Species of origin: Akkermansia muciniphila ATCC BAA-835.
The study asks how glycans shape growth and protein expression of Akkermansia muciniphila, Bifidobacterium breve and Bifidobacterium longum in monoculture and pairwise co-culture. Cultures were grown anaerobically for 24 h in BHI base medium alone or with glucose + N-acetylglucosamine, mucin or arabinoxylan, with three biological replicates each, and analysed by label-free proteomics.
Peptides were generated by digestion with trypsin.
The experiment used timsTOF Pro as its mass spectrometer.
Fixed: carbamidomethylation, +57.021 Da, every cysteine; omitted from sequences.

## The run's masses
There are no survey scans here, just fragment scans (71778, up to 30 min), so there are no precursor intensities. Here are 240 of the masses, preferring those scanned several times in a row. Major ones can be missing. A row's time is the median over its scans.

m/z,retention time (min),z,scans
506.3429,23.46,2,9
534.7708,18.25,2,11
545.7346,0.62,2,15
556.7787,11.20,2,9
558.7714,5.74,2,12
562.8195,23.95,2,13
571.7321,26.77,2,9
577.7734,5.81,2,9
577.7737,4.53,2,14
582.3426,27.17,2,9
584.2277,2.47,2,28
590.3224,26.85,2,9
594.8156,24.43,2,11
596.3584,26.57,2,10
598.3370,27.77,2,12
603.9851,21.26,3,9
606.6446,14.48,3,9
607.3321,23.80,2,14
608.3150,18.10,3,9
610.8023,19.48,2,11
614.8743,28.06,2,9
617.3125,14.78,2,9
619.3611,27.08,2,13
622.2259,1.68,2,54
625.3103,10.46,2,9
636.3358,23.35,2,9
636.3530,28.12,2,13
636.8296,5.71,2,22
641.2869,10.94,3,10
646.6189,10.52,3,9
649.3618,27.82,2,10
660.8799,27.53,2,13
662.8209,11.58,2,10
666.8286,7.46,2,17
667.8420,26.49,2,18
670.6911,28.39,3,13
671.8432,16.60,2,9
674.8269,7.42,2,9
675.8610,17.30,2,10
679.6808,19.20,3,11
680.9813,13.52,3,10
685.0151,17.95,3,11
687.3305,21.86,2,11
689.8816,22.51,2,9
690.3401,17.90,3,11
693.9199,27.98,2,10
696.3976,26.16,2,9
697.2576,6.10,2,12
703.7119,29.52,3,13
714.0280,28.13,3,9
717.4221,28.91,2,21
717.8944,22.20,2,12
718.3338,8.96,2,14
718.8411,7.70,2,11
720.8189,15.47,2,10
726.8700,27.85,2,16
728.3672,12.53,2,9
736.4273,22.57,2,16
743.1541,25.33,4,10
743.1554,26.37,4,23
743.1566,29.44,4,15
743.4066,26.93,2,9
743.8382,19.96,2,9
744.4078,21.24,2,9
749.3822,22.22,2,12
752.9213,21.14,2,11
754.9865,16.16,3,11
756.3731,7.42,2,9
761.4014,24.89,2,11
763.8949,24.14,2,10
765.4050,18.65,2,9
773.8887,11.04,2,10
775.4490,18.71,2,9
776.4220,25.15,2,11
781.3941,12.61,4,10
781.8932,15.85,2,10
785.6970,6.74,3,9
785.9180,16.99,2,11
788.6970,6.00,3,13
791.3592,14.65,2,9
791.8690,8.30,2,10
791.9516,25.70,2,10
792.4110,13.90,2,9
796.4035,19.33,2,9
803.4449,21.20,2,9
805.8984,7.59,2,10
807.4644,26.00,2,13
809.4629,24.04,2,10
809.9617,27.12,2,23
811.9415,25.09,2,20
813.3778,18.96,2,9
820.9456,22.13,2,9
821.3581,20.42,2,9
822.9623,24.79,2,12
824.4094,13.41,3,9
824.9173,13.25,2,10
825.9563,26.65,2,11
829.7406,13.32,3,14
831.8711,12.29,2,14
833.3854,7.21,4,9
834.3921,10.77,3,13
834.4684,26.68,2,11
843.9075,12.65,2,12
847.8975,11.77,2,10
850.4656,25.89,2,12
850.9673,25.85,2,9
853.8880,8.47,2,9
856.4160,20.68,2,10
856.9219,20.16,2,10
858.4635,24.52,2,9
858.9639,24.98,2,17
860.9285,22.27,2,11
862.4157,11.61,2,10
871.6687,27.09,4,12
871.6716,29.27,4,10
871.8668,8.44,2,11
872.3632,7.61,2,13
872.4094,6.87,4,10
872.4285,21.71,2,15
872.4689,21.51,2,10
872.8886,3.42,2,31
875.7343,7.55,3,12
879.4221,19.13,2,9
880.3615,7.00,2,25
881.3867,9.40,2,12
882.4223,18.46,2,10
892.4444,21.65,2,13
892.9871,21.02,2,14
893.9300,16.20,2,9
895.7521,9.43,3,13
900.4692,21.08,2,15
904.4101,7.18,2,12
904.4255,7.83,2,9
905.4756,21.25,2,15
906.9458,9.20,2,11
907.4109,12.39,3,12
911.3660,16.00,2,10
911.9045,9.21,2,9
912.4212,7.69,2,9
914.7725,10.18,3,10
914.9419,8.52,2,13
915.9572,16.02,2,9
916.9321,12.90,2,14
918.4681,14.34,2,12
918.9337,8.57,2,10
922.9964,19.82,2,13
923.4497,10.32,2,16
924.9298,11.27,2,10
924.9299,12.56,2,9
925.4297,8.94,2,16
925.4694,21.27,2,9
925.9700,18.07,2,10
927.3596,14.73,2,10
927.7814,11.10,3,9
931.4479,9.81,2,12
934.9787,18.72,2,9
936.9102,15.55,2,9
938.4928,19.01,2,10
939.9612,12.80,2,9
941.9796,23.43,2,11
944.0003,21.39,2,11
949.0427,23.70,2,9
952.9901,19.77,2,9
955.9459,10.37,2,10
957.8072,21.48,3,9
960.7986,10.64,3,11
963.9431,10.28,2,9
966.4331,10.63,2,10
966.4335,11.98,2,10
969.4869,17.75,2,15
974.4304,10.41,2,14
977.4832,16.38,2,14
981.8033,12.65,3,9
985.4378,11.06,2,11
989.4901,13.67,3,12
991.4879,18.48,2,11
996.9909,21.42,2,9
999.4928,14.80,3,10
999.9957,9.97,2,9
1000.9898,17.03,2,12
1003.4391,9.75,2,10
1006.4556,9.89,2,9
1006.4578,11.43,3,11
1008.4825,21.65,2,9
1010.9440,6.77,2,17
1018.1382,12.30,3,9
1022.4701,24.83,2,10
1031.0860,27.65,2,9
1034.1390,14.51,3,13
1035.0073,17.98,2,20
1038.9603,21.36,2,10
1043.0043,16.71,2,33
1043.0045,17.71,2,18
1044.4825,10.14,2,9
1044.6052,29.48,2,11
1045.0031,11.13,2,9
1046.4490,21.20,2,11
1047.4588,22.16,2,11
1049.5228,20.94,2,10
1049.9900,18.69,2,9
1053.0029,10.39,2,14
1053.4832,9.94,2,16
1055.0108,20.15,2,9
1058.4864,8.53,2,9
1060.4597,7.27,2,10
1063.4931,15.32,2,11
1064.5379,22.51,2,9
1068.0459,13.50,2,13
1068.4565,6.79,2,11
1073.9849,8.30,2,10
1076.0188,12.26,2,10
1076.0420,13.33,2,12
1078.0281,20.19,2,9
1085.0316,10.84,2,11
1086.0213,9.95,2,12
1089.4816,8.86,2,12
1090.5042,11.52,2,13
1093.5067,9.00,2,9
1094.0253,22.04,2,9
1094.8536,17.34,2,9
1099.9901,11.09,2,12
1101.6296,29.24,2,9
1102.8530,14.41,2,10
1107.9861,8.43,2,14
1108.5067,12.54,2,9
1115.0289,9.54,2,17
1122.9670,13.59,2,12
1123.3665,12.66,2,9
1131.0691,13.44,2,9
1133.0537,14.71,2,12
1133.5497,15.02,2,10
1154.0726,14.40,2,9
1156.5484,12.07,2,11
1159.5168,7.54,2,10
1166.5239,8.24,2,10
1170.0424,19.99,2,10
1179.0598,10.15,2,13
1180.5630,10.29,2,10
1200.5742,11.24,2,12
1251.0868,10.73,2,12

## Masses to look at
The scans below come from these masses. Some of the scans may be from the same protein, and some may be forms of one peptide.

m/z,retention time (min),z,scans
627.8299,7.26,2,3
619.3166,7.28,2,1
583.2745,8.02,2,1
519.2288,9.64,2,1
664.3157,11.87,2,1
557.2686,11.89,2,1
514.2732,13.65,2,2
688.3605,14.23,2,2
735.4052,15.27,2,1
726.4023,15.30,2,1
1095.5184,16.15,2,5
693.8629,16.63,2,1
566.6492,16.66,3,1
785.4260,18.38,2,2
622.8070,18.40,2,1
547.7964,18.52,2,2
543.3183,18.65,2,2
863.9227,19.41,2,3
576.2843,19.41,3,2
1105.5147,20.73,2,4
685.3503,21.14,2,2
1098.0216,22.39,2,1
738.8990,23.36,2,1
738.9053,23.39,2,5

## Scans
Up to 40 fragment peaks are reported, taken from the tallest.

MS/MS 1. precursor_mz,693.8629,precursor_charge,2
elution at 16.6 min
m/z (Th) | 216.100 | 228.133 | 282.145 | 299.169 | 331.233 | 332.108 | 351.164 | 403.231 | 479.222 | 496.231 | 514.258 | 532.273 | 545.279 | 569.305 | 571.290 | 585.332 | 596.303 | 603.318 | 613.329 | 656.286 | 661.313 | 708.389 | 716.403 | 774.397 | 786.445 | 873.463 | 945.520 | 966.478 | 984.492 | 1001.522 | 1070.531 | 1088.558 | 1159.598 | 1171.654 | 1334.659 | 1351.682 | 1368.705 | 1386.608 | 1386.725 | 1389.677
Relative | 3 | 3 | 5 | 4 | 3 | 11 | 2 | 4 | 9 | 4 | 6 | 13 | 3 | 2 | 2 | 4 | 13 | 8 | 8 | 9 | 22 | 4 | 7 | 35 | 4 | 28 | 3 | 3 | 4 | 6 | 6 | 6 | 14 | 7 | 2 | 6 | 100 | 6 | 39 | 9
Likeliest peptide: QVASQVLEEVER, probability 0.99
Source protein: Bifunctional protein FolD (folD, B2UM17)
What each peak is:
* 228.133 = b2+
* 282.145 = b3-NH3+
* 299.169 = b3+
* 403.231 = y3+
* 514.258 = b5+
* 532.273 = y4+
* 571.290 = y10-H2O++
* 585.332 = a6+
* 596.303 = b6-NH3+
* 613.329 = b6+
* 661.313 = y5+
* 774.397 = y6+
* 873.463 = y7+
* 966.478 = b9-H2O+
* 984.492 = b9+
* 1001.522 = y8+
* 1070.531 = y9-H2O+
* 1088.558 = y9+
* 1159.598 = y10+
* 1386.725 = prec+

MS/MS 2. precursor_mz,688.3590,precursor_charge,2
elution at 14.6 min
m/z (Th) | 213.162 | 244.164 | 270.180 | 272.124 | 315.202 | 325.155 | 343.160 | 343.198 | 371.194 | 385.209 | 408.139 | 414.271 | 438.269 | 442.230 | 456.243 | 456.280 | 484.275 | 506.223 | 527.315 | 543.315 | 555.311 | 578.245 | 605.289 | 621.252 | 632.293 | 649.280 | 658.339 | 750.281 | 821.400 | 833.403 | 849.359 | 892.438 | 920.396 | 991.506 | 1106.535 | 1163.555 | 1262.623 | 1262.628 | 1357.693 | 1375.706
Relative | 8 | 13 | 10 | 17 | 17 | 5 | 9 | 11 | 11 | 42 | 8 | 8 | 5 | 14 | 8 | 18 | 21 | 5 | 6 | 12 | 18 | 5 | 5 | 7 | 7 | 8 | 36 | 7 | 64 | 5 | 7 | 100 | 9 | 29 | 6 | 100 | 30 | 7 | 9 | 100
Likeliest peptide: IVGDVAYDEVAPK, probability 0.99
Source protein: Bifunctional protein FolD (folD, B2UM17)
What each peak is:
* 213.162 = b2+
* 244.164 = y2+
* 270.180 = b3+
* 272.124 = internal VGD
* 315.202 = y3+
* 343.160 = internal GDVA
* 371.194 = internal VGDV
* 385.209 = b4+
* 408.139 = internal YDE
* 414.271 = y4+
* 456.280 = a5+
* 484.275 = b5+
* 527.315 = a6+
* 543.315 = y5+
* 555.311 = b6+
* 658.339 = y6+
* 821.400 = y7+
* 833.403 = b8+
* 892.438 = y8+
* 991.506 = y9+
* 1106.535 = y10+
* 1163.555 = y11+
* 1262.628 = y12+
* 1375.706 = prec+

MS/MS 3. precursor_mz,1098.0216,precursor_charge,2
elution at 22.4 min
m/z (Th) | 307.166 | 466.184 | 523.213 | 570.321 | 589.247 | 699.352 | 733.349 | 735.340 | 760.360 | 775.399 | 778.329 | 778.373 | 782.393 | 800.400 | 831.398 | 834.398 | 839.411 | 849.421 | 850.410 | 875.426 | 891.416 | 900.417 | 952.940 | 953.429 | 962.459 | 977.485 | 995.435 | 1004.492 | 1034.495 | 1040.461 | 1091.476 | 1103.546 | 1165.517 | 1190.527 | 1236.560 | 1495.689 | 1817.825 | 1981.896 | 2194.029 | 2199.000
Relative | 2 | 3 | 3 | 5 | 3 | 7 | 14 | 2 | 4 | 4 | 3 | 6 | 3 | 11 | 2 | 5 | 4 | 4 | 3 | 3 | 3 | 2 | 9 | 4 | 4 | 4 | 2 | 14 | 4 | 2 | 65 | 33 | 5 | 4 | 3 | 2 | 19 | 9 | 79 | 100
Likeliest peptide: LVLEDETGFVPCTPLGCMR isolated at M+1, probability 0.99
Source protein: Bifunctional protein FolD (folD, B2UM17)
What each peak is:
* 466.184 = y3+
* 523.213 = y4+
* 570.321 = b5+
* 699.352 = b6+
* 733.349 = y6+
* 782.393 = b7-H2O+
* 800.400 = b7+
* 834.398 = y7+
* 839.411 = b8-H2O+
* 1004.492 = b9+
* 1091.476 = y9+
* 1103.546 = b10+
* 1190.527 = y10+
* 1495.689 = y13+
* 1981.896 = y17+
* 2194.029 = prec+

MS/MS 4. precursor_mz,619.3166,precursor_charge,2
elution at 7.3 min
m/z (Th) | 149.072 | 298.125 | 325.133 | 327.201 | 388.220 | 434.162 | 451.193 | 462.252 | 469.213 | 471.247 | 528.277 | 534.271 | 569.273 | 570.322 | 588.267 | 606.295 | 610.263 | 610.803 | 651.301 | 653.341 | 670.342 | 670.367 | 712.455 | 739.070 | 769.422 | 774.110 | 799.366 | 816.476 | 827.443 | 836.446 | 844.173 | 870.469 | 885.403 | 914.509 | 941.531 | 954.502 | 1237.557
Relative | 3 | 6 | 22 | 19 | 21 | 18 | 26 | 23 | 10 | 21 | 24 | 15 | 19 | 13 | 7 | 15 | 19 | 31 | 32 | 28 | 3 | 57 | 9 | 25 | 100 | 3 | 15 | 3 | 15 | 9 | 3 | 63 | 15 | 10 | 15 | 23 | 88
Likeliest peptide: [-17.0265]-QANATVTVAHSR, probability 0.90
Source protein: Bifunctional protein FolD (folD, B2UM17)
What each peak is:
* 451.193 = b5-H2O+
* 462.252 = y9-H2O++
* 469.213 = b5+
* 528.277 = y10++
* 610.803 = prec-NH3++
* 651.301 = b7-H2O+
* 653.341 = y6-NH3+
* 670.367 = y6+
* 769.422 = y7+
* 870.469 = y8+
* 941.531 = y9+

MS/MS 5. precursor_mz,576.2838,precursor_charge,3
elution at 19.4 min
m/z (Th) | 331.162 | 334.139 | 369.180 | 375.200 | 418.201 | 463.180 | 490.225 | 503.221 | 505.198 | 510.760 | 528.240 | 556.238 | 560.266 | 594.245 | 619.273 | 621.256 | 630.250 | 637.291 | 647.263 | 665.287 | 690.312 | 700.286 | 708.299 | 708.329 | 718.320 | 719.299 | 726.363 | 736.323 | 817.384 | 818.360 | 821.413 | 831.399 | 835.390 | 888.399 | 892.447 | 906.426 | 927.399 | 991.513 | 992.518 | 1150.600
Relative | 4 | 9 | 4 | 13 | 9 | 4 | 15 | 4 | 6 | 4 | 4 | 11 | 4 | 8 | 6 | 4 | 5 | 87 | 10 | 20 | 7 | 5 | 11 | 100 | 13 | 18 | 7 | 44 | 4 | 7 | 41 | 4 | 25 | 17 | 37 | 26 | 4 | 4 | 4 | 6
Likeliest peptide: YGNTSAAAVAIAFDEAR, probability 0.99
Source protein: Beta-ketoacyl-[acyl-carrier-protein] synthase III (fabH, B2UPJ0)
What each peak is:
* 331.162 = internal TSAA
* 334.139 = internal AFD
* 375.200 = y3+
* 463.180 = internal AFDE
* 490.225 = y4+
* 505.198 = b5-H2O+
* 594.245 = b6+
* 619.273 = y5-H2O+
* 637.291 = y5+
* 665.287 = b7+
* 690.312 = y6-H2O+
* 708.329 = y6+
* 718.320 = b8-H2O+
* 719.299 = b8-NH3+
* 736.323 = b8+
* 817.384 = b9-H2O+
* 818.360 = b9-NH3+
* 821.413 = y7+
* 835.390 = b9+
* 892.447 = y8+
* 906.426 = b10+
* 991.513 = y9+
* 992.518 = y9+ isotope

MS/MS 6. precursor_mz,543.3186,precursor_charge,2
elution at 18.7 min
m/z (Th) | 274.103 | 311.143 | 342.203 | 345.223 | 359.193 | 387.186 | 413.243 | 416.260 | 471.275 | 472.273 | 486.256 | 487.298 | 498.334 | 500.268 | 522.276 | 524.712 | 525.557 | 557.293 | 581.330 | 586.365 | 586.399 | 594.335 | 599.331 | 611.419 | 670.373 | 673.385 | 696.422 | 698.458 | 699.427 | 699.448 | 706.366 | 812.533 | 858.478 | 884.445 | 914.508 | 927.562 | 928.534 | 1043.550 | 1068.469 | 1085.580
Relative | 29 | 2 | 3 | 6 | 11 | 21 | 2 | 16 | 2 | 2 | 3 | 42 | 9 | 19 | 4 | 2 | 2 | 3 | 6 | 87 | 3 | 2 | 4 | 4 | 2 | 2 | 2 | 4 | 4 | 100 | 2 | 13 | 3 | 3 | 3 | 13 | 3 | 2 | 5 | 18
Likeliest peptide: SADIIVAAIGR, probability 0.99
Source protein: Bifunctional protein FolD (folD, B2UM17)
What each peak is:
* 274.103 = b3+
* 342.203 = internal DII
* 345.223 = y3+
* 359.193 = a4+
* 387.186 = b4+
* 416.260 = y4+
* 472.273 = a5+
* 487.298 = y5+
* 500.268 = b5+
* 581.330 = b6-H2O+
* 586.365 = y6+
* 670.373 = b7+
* 699.448 = y7+
* 812.533 = y8+
* 927.562 = y9+

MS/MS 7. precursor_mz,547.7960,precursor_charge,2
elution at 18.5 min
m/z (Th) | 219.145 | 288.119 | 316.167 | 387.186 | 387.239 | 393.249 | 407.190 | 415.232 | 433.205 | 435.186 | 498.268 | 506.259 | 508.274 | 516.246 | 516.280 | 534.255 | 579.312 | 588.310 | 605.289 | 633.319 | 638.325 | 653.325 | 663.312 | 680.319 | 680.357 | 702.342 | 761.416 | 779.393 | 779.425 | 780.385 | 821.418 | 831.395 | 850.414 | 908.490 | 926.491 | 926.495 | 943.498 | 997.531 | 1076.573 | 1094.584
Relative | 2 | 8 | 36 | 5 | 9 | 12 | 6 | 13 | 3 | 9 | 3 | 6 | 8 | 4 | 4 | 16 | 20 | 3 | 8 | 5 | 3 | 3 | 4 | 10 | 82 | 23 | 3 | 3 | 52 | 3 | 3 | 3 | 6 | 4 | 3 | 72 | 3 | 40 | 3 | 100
Likeliest peptide: PAFVTADFVK, probability 0.99
Source protein: Bifunctional protein FolD (folD, B2UM17)
What each peak is:
* 288.119 = internal TAD
* 316.167 = b3+
* 387.186 = internal VTAD
* 387.239 = a4+
* 393.249 = y3+
* 415.232 = b4+
* 433.205 = internal ADFV
* 435.186 = internal TADF
* 498.268 = b5-H2O+
* 508.274 = y4+
* 516.280 = b5+
* 579.312 = y5+
* 680.357 = y6+
* 702.342 = b7+
* 761.416 = y7-H2O+
* 779.425 = y7+
* 831.395 = b8-H2O+
* 908.490 = y8-H2O+
* 926.495 = y8+
* 997.531 = y9+
* 1094.584 = prec+

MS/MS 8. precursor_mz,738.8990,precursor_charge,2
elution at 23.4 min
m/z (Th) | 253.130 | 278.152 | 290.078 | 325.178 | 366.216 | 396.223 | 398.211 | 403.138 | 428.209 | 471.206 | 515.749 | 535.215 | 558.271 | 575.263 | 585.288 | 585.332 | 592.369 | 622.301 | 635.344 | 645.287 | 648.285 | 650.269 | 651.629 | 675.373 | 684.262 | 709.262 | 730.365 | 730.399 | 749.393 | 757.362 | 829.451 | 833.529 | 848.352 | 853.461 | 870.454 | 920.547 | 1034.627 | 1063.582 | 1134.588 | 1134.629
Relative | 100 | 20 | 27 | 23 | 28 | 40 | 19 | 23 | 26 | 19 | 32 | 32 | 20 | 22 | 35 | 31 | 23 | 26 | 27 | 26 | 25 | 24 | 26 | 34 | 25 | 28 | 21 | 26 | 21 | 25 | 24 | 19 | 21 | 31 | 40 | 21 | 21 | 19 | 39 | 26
Likeliest peptide: AGLTADDIQLIIPH, probability 0.80
Source protein: Beta-ketoacyl-[acyl-carrier-protein] synthase III (fabH, B2UPJ0), if the peptide is right
What each peak is:
* 253.130 = y2+
* 366.216 = y3+
* 396.223 = b5-H2O+
* 730.399 = prec-NH3++
* 833.529 = y7+
* 1063.582 = y9+
* 1134.629 = y10+

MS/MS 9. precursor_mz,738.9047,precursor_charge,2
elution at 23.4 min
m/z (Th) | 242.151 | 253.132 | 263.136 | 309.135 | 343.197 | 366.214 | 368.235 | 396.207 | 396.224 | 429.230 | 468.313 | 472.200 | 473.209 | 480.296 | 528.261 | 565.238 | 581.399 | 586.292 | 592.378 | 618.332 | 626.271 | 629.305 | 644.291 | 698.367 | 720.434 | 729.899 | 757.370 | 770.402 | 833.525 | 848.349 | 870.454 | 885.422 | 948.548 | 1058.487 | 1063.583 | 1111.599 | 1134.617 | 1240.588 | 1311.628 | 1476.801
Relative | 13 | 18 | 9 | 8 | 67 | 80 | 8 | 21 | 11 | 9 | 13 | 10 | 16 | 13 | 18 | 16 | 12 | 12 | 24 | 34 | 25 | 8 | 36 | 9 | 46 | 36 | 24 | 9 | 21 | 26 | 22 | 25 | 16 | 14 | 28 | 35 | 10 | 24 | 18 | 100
Likeliest peptide: AGLTADDIQLIIPH, probability 0.99
Source protein: Beta-ketoacyl-[acyl-carrier-protein] synthase III (fabH, B2UPJ0)
What each peak is:
* 242.151 = b3+
* 253.132 = y2+
* 343.197 = b4+
* 366.214 = y3+
* 396.224 = b5-H2O+
* 592.378 = y5+
* 618.332 = y11++
* 626.271 = b7-H2O+
* 644.291 = b7+
* 720.434 = y6+
* 729.899 = prec-H2O++
* 757.370 = b8+
* 833.525 = y7+
* 885.422 = b9+
* 948.548 = y8+
* 1063.583 = y9+
* 1111.599 = b11+
* 1134.617 = y10+
* 1476.801 = prec+

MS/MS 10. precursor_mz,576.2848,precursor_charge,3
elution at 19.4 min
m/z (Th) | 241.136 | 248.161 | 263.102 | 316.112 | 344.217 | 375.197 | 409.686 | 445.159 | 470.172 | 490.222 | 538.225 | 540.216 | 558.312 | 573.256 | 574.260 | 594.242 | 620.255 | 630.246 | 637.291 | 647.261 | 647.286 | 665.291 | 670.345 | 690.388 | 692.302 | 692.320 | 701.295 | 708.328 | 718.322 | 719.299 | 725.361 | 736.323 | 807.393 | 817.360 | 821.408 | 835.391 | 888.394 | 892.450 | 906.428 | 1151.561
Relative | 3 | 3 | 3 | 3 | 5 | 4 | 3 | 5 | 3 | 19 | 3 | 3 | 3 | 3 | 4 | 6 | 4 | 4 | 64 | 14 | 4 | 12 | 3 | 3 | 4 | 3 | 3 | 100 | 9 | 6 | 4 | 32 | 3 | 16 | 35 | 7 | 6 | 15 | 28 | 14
The same precursor as scan 5 and at about the same time. Shared peaks include scan 5's b9+, b10+, y3+, y4+, y5+, y6+, y7+ and y8+.
Likeliest peptide: YGNTSAAAVAIAFDEAR, probability 0.99
Source protein: Beta-ketoacyl-[acyl-carrier-protein] synthase III (fabH, B2UPJ0)
What each peak is:
* 263.102 = internal FD
* 316.112 = internal DEA
* 375.197 = y3+
* 490.222 = y4+
* 637.291 = y5+
* 665.291 = b7+
* 708.328 = y6+
* 719.299 = b8-NH3+
* 736.323 = b8+
* 807.393 = a9+
* 821.408 = y7+
* 835.391 = b9+
* 892.450 = y8+
* 906.428 = b10+

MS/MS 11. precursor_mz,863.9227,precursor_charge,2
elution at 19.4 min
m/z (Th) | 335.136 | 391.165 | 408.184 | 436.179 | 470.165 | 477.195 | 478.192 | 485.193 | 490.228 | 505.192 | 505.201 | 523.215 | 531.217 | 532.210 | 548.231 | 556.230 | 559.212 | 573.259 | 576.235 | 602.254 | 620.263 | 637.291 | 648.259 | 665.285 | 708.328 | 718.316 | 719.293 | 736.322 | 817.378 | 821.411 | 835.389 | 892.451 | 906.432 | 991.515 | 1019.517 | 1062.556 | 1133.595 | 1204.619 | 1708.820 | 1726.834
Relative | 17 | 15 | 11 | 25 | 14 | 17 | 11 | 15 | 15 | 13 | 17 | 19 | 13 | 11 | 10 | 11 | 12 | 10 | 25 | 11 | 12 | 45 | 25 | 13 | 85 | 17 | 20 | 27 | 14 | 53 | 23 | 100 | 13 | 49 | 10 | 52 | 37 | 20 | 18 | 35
Same neutral mass as scan 5, in a different charge state and at about the same time. The peaks in common include scan 5's b9+, b10+, y4+, y5+, y6+, y7+, y8+ and y9+.
Likeliest peptide: YGNTSAAAVAIAFDEAR, probability 0.99
Source protein: Beta-ketoacyl-[acyl-carrier-protein] synthase III (fabH, B2UPJ0)
What each peak is:
* 335.136 = b3+
* 408.184 = a4+
* 436.179 = b4+
* 490.228 = y4+
* 505.201 = b5-H2O+
* 523.215 = b5+
* 576.235 = b6-H2O+
* 620.263 = y5-NH3+
* 637.291 = y5+
* 648.259 = b7-NH3+
* 665.285 = b7+
* 708.328 = y6+
* 718.316 = b8-H2O+
* 719.293 = b8-NH3+
* 736.322 = b8+
* 817.378 = b9-H2O+
* 821.411 = y7+
* 835.389 = b9+
* 892.451 = y8+
* 906.432 = b10+
* 991.515 = y9+
* 1019.517 = b11+
* 1062.556 = y10+
* 1133.595 = y11+
* 1204.619 = y12+
* 1726.834 = prec+

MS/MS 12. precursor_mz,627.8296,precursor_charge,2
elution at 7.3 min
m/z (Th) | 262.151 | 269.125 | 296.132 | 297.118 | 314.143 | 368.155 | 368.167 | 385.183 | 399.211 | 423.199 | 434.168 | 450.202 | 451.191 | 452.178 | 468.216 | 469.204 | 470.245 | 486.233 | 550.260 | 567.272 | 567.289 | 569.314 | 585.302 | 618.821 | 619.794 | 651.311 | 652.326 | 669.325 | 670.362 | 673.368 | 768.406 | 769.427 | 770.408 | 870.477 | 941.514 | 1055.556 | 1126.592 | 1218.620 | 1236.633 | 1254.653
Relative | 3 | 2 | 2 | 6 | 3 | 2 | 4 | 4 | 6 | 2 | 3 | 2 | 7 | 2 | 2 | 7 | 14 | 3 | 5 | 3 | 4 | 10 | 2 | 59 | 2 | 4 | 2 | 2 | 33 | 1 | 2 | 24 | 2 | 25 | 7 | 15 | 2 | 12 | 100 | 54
Compared with scan 4, the neutral mass is about 17.03 Da heavier. Shared peaks include scan 4's y6+, y7+, y8+ and y9+. Moved by the same mass: that scan's b5+ to 486.233.
Likeliest peptide: QANATVTVAHSR, probability 0.99
Source protein: Bifunctional protein FolD (folD, B2UM17)
What each peak is:
* 262.151 = y2+
* 296.132 = b3-H2O+
* 297.118 = b3-NH3+
* 314.143 = b3+
* 368.155 = b4-NH3+
* 385.183 = b4+
* 399.211 = y3+
* 468.216 = b5-H2O+
* 469.204 = b5-NH3+
* 470.245 = y4+
* 486.233 = b5+
* 567.289 = b6-H2O+
* 569.314 = y5+
* 585.302 = b6+
* 618.821 = prec-H2O++
* 669.325 = b7-NH3+
* 670.362 = y6+
* 769.427 = y7+
* 870.477 = y8+
* 941.514 = y9+
* 1055.556 = y10+
* 1126.592 = y11+
* 1254.653 = prec+

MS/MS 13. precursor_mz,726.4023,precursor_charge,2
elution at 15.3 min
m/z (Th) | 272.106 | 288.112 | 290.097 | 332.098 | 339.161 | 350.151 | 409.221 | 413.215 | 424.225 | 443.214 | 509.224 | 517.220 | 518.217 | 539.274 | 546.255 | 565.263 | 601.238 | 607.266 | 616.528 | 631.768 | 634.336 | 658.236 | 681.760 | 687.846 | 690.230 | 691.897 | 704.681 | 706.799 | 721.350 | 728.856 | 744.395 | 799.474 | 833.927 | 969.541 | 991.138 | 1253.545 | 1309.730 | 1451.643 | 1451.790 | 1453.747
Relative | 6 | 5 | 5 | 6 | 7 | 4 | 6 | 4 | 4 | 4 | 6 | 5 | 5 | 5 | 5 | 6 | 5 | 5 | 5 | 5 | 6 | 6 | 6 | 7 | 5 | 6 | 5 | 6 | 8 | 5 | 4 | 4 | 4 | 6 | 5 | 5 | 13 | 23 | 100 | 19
Likeliest peptide: AAGIET[-18.0106]AGANAVVIGR, probability 0.25; else AAGIE[-18.0106]TAGANAVVIGR, probability 0.15
Source protein: Bifunctional protein FolD (folD, B2UM17), if the peptide is right
What each peak is, taking the likeliest candidate:
* 424.225 = b5-H2O+
* 799.474 = y8+
* 1309.730 = y14+
* 1451.790 = prec+

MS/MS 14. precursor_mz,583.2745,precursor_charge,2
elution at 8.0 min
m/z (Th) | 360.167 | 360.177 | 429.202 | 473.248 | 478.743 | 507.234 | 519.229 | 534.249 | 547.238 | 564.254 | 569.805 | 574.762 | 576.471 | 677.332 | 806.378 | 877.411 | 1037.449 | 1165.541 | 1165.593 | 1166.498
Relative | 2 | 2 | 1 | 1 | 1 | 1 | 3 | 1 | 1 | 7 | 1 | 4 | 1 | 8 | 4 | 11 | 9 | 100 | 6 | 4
Likeliest peptide: KCAELGMNSR, probability 0.99
Source protein: Bifunctional protein FolD (folD, B2UM17)
What each peak is:
* 360.167 = b3+
* 507.234 = y4+
* 519.229 = y9++
* 547.238 = y5-NH3+
* 564.254 = y5+
* 574.762 = prec-NH3++
* 677.332 = y6+
* 806.378 = y7+
* 877.411 = y8+
* 1037.449 = y9+
* 1165.541 = prec+

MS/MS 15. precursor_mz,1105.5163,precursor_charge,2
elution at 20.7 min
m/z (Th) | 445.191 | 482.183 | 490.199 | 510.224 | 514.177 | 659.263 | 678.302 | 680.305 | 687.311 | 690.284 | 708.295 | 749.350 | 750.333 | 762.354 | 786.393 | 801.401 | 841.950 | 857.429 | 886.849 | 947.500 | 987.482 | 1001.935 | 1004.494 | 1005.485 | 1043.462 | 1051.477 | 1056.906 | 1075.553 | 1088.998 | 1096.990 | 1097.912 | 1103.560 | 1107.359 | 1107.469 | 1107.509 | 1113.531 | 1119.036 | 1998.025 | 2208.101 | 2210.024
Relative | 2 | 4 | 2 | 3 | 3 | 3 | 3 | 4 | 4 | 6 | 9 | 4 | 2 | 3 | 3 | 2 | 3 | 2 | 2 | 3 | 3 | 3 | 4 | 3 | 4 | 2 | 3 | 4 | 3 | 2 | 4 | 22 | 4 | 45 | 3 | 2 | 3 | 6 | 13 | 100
Likeliest peptide: LVLEDETGFVPCTPLGCM[+15.9949]R, probability 0.90
Source protein: Bifunctional protein FolD (folD, B2UM17)
What each peak is:
* 482.183 = y3+
* 749.350 = y6+
* 786.393 = y7-CH4SO+
* 857.429 = b8+
* 1004.494 = b9+
* 1096.990 = prec-NH3++
* 1103.560 = b10+
* 1107.469 = y9+
* 2210.024 = prec+

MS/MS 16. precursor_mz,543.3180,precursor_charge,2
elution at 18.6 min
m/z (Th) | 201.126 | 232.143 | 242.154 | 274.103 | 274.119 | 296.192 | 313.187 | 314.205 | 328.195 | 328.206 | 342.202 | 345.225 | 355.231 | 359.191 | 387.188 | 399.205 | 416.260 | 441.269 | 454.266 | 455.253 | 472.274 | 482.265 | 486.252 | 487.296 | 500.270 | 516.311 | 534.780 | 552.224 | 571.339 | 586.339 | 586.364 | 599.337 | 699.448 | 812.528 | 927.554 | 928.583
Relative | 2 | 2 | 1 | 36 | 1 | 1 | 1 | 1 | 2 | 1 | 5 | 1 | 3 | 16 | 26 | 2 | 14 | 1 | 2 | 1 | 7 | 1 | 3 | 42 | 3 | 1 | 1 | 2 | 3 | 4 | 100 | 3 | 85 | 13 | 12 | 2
The same precursor as scan 6 and at about the same time. Recurring here: scan 6's b5+, y3+, y4+, y5+, y6+, y7+, y8+ and y9+.
Likeliest peptide: SADIIVAAIGR, probability 0.99
Source protein: Bifunctional protein FolD (folD, B2UM17)
What each peak is:
* 232.143 = y2+
* 274.103 = b3+
* 313.187 = internal AAIG
* 328.195 = y3-NH3+
* 342.202 = internal DII
* 345.225 = y3+
* 355.231 = internal IVAA
* 359.191 = a4+
* 387.188 = b4+
* 416.260 = y4+
* 441.269 = internal DIIV
* 472.274 = a5+
* 482.265 = b5-H2O+
* 487.296 = y5+
* 500.270 = b5+
* 571.339 = a6+
* 586.364 = y6+
* 599.337 = b6+
* 699.448 = y7+
* 812.528 = y8+
* 927.554 = y9+

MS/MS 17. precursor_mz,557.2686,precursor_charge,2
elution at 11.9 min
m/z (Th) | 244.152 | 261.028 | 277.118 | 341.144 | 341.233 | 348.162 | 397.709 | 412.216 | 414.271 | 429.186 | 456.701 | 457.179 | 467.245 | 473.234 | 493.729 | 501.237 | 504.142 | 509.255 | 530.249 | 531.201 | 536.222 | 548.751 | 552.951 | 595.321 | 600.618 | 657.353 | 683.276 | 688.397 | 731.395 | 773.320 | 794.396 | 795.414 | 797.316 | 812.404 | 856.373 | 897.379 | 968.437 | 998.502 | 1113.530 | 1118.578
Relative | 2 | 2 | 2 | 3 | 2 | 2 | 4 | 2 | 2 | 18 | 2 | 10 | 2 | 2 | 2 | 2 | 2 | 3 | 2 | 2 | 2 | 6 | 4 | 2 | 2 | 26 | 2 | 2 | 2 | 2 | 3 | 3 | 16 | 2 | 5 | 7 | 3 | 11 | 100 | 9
Likeliest peptide: DGFHPENVAK, probability 0.99
Source protein: Bifunctional protein FolD (folD, B2UM17)
What each peak is:
* 341.144 = internal PEN
* 397.709 = y7++
* 429.186 = a4+
* 457.179 = b4+
* 536.222 = b5-H2O+
* 548.751 = prec-NH3++
* 657.353 = y6+
* 683.276 = b6+
* 797.316 = b7+
* 998.502 = y9+
* 1113.530 = prec+

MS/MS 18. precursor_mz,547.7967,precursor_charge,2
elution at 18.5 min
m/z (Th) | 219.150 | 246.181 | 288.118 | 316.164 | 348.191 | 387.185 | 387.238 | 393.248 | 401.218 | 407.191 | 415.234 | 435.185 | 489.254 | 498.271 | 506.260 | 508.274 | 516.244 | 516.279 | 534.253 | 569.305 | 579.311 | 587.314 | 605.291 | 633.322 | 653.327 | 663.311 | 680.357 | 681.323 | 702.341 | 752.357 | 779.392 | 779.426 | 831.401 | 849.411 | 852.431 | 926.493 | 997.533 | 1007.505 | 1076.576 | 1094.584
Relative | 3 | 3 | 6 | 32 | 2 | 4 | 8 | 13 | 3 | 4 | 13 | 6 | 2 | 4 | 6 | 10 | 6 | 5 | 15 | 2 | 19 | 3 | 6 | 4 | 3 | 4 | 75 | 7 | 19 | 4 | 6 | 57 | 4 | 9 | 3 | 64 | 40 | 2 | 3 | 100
The same precursor as scan 7 and at about the same time. Recurring here: that scan's b7+, y3+, y4+, y5+, y6+, y7+, y8+ and y9+.
Likeliest peptide: PAFVTADFVK, probability 0.99
Source protein: Bifunctional protein FolD (folD, B2UM17)
What each peak is:
* 246.181 = y2+
* 288.118 = internal TAD
* 316.164 = b3+
* 348.191 = internal FVT
* 387.185 = internal VTAD
* 387.238 = a4+
* 393.248 = y3+
* 415.234 = b4+
* 435.185 = internal TADF
* 498.271 = b5-H2O+
* 508.274 = y4+
* 516.279 = b5+
* 569.305 = b6-H2O+
* 579.311 = y5+
* 587.314 = b6+
* 680.357 = y6+
* 702.341 = b7+
* 779.426 = y7+
* 831.401 = b8-H2O+
* 849.411 = b8+
* 926.493 = y8+
* 997.533 = y9+
* 1094.584 = prec+

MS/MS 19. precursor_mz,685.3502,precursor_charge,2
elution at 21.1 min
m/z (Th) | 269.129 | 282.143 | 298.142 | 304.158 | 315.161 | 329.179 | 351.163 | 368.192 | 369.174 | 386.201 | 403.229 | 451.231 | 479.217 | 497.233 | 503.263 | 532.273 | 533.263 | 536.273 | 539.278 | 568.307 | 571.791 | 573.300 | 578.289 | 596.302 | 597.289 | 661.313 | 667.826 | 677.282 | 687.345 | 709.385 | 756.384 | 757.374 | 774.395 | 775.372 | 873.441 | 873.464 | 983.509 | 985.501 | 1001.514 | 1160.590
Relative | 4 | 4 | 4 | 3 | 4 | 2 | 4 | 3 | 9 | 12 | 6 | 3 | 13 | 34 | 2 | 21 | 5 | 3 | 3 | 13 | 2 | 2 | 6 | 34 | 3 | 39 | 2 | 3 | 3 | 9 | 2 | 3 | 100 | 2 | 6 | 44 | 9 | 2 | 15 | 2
Compared with scan 1, the neutral mass is about 17.03 Da lighter. The peaks in common include that scan's y3+, y4+, y5+, y6+, y7+ and y8+. Moved by the same mass: scan 1's b3+ to 282.143, b5+ to 497.233, b6+ to 596.302.
Likeliest peptide: [-17.0265]-QVASQVLEEVER, probability 0.99
Source protein: Bifunctional protein FolD (folD, B2UM17)
What each peak is:
* 282.143 = b3+
* 304.158 = y2+
* 351.163 = b4-H2O+
* 369.174 = b4+
* 386.201 = y3-NH3+
* 403.229 = y3+
* 479.217 = b5-H2O+
* 497.233 = b5+
* 532.273 = y4+
* 536.273 = y9-NH3++
* 568.307 = a6+
* 571.791 = y10-NH3++
* 578.289 = b6-H2O+
* 596.302 = b6+
* 661.313 = y5+
* 709.385 = b7+
* 756.384 = y6-H2O+
* 757.374 = y6-NH3+
* 774.395 = y6+
* 873.464 = y7+
* 983.509 = y8-H2O+
* 1001.514 = y8+

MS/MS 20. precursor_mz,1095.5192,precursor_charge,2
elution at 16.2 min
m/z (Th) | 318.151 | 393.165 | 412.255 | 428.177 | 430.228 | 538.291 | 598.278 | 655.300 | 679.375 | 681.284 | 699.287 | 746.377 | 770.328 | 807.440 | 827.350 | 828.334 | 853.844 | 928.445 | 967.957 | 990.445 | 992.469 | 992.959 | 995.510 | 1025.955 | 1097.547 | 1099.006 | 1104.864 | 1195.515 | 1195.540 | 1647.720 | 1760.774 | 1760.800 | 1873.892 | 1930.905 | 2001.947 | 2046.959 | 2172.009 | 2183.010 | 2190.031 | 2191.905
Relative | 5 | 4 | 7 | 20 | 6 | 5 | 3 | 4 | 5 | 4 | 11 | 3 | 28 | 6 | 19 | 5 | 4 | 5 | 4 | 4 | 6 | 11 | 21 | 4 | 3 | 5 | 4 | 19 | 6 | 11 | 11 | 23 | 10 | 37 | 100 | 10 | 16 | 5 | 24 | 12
Likeliest peptide: no reliable match

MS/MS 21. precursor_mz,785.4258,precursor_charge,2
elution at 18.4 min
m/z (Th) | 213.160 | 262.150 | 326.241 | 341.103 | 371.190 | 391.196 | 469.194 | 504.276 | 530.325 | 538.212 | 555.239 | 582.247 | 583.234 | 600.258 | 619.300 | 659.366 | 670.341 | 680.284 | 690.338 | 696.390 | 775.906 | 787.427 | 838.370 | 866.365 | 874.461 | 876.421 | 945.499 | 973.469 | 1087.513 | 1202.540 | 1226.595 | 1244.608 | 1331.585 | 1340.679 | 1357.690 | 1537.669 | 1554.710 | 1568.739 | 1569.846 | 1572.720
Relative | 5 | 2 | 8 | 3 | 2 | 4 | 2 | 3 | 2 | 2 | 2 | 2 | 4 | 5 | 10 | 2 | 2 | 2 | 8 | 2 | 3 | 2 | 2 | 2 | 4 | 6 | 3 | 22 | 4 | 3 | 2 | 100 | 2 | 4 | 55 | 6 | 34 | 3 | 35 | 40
Likeliest peptide: IVLPSDASQEELLR, probability 0.99
Source protein: Bifunctional protein FolD (folD, B2UM17)
What each peak is:
* 213.160 = b2+
* 326.241 = b3+
* 530.325 = y4+
* 659.366 = y5+
* 670.341 = y12-H2O++
* 696.390 = b7+
* 787.427 = y6+
* 874.461 = y7+
* 945.499 = y8+
* 1226.595 = y11-H2O+
* 1244.608 = y11+
* 1340.679 = y12-NH3+
* 1357.690 = y12+
* 1569.846 = prec+

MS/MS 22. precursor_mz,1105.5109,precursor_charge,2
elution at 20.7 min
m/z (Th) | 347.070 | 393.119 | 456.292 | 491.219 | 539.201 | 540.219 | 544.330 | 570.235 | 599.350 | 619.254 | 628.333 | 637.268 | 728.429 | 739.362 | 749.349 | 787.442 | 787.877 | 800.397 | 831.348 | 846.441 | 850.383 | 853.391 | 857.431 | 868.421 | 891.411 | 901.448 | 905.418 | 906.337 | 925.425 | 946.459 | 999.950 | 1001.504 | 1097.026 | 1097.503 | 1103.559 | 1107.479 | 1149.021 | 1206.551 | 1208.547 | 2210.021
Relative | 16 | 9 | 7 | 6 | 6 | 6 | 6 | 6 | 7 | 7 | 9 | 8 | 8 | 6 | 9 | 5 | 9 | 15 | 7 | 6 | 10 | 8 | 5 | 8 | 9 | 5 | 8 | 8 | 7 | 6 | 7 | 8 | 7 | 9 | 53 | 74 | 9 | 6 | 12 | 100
Same precursor as scan 15 and at about the same time. The peaks in common include that scan's b8+, b10+, y6+ and y9+.
Likeliest peptide: LVLEDETGFVPCTPLGCM[+15.9949]R, probability 0.90
Source protein: Bifunctional protein FolD (folD, B2UM17)
What each peak is:
* 539.201 = y4+
* 749.349 = y6+
* 800.397 = b7+
* 850.383 = y7+
* 857.431 = b8+
* 1097.026 = prec-NH3++
* 1103.559 = b10+
* 1107.479 = y9+
* 1206.551 = y10+
* 2210.021 = prec+

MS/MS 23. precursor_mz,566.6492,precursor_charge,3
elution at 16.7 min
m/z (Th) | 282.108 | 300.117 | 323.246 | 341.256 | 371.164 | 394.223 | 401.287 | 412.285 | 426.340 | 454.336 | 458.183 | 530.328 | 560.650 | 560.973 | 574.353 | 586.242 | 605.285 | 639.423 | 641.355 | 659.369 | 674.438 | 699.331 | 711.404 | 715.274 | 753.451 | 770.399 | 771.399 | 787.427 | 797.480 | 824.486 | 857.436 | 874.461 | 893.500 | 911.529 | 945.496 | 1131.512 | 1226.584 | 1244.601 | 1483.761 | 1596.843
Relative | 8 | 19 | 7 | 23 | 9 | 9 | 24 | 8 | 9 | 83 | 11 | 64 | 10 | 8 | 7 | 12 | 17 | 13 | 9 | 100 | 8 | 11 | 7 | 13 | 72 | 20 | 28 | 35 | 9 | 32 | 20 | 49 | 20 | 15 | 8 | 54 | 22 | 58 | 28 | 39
Relative to scan 21, the neutral mass is about 128.09 Da heavier. Shared peaks include that scan's y4+, y5+, y6+, y7+, y8+ and y11+. Shifted by that mass: scan 21's b2+ to 341.256 (b3+ here), b3+ to 454.336 (b4+ here), b7+ to 824.486 (b8+ here).
Likeliest peptide: KIVLPSDASQEELLR, probability 0.99
Source protein: Bifunctional protein FolD (folD, B2UM17)
What each peak is:
* 282.108 = internal PSD-H2O
* 300.117 = internal PSD
* 323.246 = b3-H2O+
* 341.256 = b3+
* 394.223 = y6++
* 401.287 = y3+
* 426.340 = a4+
* 454.336 = b4+
* 530.328 = y4+
* 560.650 = prec-H2O+++
* 560.973 = prec-NH3+++
* 586.242 = internal PSDASQ
* 641.355 = y5-H2O+
* 659.369 = y5+
* 753.451 = b7+
* 770.399 = y6-NH3+
* 787.427 = y6+
* 824.486 = b8+
* 857.436 = y7-NH3+
* 874.461 = y7+
* 893.500 = b9-H2O+
* 911.529 = b9+
* 945.496 = y8+
* 1226.584 = y11-H2O+
* 1244.601 = y11+

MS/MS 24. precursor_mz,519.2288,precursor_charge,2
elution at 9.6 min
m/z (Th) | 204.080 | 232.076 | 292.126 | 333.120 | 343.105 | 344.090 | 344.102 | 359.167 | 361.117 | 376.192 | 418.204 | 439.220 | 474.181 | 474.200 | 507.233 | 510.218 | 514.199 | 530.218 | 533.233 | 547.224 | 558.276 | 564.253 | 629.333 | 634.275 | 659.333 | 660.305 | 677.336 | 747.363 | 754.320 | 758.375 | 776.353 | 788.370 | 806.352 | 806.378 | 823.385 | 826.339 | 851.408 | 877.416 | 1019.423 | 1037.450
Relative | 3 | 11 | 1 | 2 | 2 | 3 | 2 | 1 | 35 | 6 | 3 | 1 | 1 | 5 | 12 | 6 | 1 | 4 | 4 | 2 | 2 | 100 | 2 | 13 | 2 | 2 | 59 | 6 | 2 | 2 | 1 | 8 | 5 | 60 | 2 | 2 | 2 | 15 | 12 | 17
Compared with scan 14, the neutral mass is about 128.09 Da lighter. The peaks in common include scan 14's y4+, y5+, y6+, y7+ and y8+. Shifted by that mass: scan 14's b3+ to 232.076 (b2+ here).
Likeliest peptide: CAELGMNSR, probability 0.99
Source protein: Bifunctional protein FolD (folD, B2UM17)
What each peak is:
* 204.080 = a2+
* 232.076 = b2+
* 333.120 = a3+
* 343.105 = b3-H2O+
* 359.167 = y3-NH3+
* 361.117 = b3+
* 376.192 = y3+
* 474.200 = b4+
* 507.233 = y4+
* 510.218 = prec-H2O++
* 547.224 = y5-NH3+
* 564.253 = y5+
* 659.333 = y6-H2O+
* 660.305 = y6-NH3+
* 677.336 = y6+
* 788.370 = y7-H2O+
* 806.378 = y7+
* 877.416 = y8+
* 1037.450 = prec+

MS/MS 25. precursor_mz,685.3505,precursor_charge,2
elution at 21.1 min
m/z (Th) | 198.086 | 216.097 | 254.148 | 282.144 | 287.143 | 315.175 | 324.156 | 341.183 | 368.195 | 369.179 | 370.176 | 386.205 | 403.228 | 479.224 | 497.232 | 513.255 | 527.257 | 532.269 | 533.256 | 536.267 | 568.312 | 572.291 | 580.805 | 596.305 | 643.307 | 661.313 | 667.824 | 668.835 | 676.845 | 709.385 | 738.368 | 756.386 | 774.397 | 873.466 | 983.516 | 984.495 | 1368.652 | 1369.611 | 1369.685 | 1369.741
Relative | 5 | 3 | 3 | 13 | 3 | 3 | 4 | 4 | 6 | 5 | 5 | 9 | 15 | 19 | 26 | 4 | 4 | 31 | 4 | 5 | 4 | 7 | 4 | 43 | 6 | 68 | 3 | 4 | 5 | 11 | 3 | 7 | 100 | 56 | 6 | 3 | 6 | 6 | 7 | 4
Same precursor as scan 19 and at about the same time. Shared peaks include scan 19's b5+, b6+, b7+, y3+, y4+, y5+, y6+ and y7+.
Likeliest peptide: [-17.0265]-QVASQVLEEVER, probability 0.99
Source protein: Bifunctional protein FolD (folD, B2UM17)
What each peak is:
* 198.086 = internal SQ-H2O
* 216.097 = internal SQ
* 254.148 = a3+
* 282.144 = b3+
* 341.183 = a4+
* 369.179 = b4+
* 386.205 = y3-NH3+
* 403.228 = y3+
* 479.224 = b5-H2O+
* 497.232 = b5+
* 532.269 = y4+
* 536.267 = y9-NH3++
* 596.305 = b6+
* 643.307 = y5-H2O+
* 661.313 = y5+
* 709.385 = b7+
* 756.386 = y6-H2O+
* 774.397 = y6+
* 873.466 = y7+
* 983.516 = y8-H2O+
* 984.495 = y8-NH3+
* 1369.685 = prec+

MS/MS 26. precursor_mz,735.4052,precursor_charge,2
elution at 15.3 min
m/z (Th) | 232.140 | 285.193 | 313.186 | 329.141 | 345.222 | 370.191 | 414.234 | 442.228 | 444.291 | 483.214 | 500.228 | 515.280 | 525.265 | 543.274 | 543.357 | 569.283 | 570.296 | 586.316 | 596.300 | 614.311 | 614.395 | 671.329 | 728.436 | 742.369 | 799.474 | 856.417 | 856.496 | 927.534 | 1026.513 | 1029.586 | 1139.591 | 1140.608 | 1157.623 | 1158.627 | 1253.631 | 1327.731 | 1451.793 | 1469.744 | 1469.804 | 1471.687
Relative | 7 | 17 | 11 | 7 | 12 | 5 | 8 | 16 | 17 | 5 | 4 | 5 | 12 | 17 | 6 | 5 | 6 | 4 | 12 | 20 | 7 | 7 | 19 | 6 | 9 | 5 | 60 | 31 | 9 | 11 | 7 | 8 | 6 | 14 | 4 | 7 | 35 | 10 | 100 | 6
Likeliest peptide: AAGIETAGANAVVIGR, probability 0.99
Source protein: Bifunctional protein FolD (folD, B2UM17)
What each peak is:
* 232.140 = y2+
* 285.193 = a4+
* 313.186 = b4+
* 345.222 = y3+
* 414.234 = a5+
* 442.228 = b5+
* 444.291 = y4+
* 515.280 = a6+
* 525.265 = b6-H2O+
* 543.274 = b6+
* 543.357 = y5+
* 586.316 = a7+
* 596.300 = b7-H2O+
* 614.311 = b7+
* 614.395 = y6+
* 671.329 = b8+
* 728.436 = y7+
* 742.369 = b9+
* 799.474 = y8+
* 856.417 = b10+
* 856.496 = y9+
* 927.534 = y10+
* 1026.513 = b12+
* 1157.623 = y12+
* 1327.731 = y14+
* 1469.804 = prec+

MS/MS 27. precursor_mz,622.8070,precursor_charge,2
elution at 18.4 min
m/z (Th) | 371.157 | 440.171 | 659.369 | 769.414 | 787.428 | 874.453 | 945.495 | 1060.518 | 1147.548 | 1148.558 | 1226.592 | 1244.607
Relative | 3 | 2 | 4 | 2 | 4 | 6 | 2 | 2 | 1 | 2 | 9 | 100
Against scan 21, this peptide measures about 325.24 Da lighter. Recurring here: that scan's y5+, y6+, y7+ and y8+. Moved by the same mass: scan 21's b7+ to 371.157 (b4+ here).
Likeliest peptide: PSDASQEELLR, probability 0.99
Source protein: Bifunctional protein FolD (folD, B2UM17)
What each peak is:
* 371.157 = b4+
* 440.171 = b5-H2O+
* 659.369 = y5+
* 769.414 = y6-H2O+
* 787.428 = y6+
* 874.453 = y7+
* 945.495 = y8+
* 1060.518 = y9+
* 1147.548 = y10+
* 1244.607 = prec+

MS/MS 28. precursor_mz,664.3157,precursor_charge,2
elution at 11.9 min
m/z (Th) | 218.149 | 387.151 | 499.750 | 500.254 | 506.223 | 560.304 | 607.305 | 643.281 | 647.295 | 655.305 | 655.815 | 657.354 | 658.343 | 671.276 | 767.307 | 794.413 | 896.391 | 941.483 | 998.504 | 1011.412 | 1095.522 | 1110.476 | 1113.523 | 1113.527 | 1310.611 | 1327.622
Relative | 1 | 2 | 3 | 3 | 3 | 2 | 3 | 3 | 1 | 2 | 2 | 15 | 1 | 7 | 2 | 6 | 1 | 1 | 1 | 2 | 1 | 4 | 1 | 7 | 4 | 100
Compared with scan 17, the neutral mass is about 214.09 Da heavier. Shared peaks include scan 17's y6+ and y9+. Shifted by that mass: scan 17's b4+ to 671.276 (b6+ here), b7+ to 1011.412 (b9+ here).
Likeliest peptide: DVDGFHPENVAK, probability 0.99
Source protein: Bifunctional protein FolD (folD, B2UM17)
What each peak is:
* 218.149 = y2+
* 387.151 = b4+
* 499.750 = y9++
* 500.254 = y9++ isotope
* 560.304 = y5+
* 643.281 = a6+
* 655.305 = prec-H2O++
* 657.354 = y6+
* 671.276 = b6+
* 794.413 = y7+
* 941.483 = y8+
* 998.504 = y9+
* 1011.412 = b9+
* 1095.522 = y10-H2O+
* 1110.476 = b10+
* 1113.527 = y10+
* 1327.622 = prec+

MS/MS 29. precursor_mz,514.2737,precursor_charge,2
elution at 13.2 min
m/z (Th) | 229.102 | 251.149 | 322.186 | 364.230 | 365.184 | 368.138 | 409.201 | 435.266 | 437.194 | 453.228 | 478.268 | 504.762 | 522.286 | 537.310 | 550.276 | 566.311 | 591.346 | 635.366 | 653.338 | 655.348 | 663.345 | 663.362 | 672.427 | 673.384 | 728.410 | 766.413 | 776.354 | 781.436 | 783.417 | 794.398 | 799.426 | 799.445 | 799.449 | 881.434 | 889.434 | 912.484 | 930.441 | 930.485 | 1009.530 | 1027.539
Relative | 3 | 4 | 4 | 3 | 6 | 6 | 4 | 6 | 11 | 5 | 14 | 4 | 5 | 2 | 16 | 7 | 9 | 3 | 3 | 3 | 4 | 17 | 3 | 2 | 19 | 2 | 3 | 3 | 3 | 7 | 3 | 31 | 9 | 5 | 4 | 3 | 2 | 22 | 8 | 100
Likeliest peptide: PMAHLLMSK, probability 0.99
Source protein: Bifunctional protein FolD (folD, B2UM17)
What each peak is:
* 229.102 = b2+
* 322.186 = internal AHL
* 364.230 = internal HLL
* 365.184 = y3+
* 409.201 = a4+
* 437.194 = b4+
* 453.228 = internal MAHL
* 478.268 = y4+
* 522.286 = a5+
* 550.276 = b5+
* 591.346 = y5+
* 635.366 = a6+
* 663.362 = b6+
* 728.410 = y6+
* 766.413 = a7+
* 781.436 = y7-H2O+
* 794.398 = b7+
* 799.449 = y7+
* 881.434 = b8+
* 912.484 = y8-H2O+
* 930.485 = y8+
* 1027.539 = prec+

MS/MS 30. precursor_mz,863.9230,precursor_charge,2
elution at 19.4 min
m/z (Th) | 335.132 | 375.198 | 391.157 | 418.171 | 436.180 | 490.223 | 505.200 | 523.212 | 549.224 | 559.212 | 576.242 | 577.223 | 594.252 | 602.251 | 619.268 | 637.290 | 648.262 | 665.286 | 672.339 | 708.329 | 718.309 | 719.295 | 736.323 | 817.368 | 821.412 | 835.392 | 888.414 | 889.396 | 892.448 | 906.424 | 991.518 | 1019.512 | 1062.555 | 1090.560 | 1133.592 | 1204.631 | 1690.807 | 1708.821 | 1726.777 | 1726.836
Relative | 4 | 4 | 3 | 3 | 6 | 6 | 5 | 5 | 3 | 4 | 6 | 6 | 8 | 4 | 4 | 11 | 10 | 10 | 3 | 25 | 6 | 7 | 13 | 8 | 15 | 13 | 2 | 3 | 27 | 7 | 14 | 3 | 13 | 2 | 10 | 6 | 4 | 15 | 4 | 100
Same precursor as scan 11 and at about the same time. Recurring here: scan 11's y5+, y6+, y7+, y8+, y9+, y10+, y11+ and y12+.
Likeliest peptide: YGNTSAAAVAIAFDEAR, probability 0.99
Source protein: Beta-ketoacyl-[acyl-carrier-protein] synthase III (fabH, B2UPJ0)
What each peak is:
* 335.132 = b3+
* 375.198 = y3+
* 418.171 = b4-H2O+
* 436.180 = b4+
* 490.223 = y4+
* 505.200 = b5-H2O+
* 523.212 = b5+
* 576.242 = b6-H2O+
* 577.223 = b6-NH3+
* 594.252 = b6+
* 637.290 = y5+
* 648.262 = b7-NH3+
* 665.286 = b7+
* 708.329 = y6+
* 718.309 = b8-H2O+
* 719.295 = b8-NH3+
* 736.323 = b8+
* 821.412 = y7+
* 835.392 = b9+
* 888.414 = b10-H2O+
* 889.396 = b10-NH3+
* 892.448 = y8+
* 906.424 = b10+
* 991.518 = y9+
* 1019.512 = b11+
* 1062.555 = y10+
* 1133.592 = y11+
* 1204.631 = y12+
* 1726.836 = prec+

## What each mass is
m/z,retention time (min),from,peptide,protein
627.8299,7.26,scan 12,QANATVTVAHSR,folD
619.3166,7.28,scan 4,[-17.0265]-QANATVTVAHSR,folD
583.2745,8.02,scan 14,KCAELGMNSR,folD
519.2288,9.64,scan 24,CAELGMNSR,folD
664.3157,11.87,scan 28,DVDGFHPENVAK,folD
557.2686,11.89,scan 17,DGFHPENVAK,folD
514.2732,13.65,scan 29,PMAHLLMSK,folD
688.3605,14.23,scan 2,IVGDVAYDEVAPK,folD
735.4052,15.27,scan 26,AAGIETAGANAVVIGR,folD
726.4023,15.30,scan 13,AAGIET[-18.0106]AGANAVVIGR (only a guess),"folD, if the peptide is right"
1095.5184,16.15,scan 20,no label,-
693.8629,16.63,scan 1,QVASQVLEEVER,folD
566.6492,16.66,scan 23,KIVLPSDASQEELLR,folD
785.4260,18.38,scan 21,IVLPSDASQEELLR,folD
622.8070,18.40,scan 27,PSDASQEELLR,folD
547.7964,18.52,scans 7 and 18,PAFVTADFVK,folD
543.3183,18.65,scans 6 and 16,SADIIVAAIGR,folD
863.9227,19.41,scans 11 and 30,YGNTSAAAVAIAFDEAR,fabH
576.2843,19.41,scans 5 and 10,YGNTSAAAVAIAFDEAR,fabH
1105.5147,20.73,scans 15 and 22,LVLEDETGFVPCTPLGCM[+15.9949]R,folD
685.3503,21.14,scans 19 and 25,[-17.0265]-QVASQVLEEVER,folD
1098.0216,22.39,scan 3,LVLEDETGFVPCTPLGCMR isolated at M+1,folD
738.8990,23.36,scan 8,AGLTADDIQLIIPH (uncertain),"fabH, if the peptide is right"
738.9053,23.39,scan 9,AGLTADDIQLIIPH,fabH

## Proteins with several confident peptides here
- Scans 1, 2, 3, 4, 6, 7, 12, 14, 15, 16, 17, 18, 19, 21, 22, 23, 24, 25, 26, 27, 28 and 29: 15 peptides of Bifunctional protein FolD (folD, B2UM17). These scans cover residues 8-19, 54-78, 116-146, 150-165, 172-192, 202-222 and 246-258 of its 291 residues. Scan 13 may belong here too.
- Scans 5, 9, 10, 11 and 30: 2 peptides of Beta-ketoacyl-[acyl-carrier-protein] synthase III (fabH, B2UPJ0). These scans cover residues 253-266 and 294-310 of its 339 residues. Scan 8 may belong here too.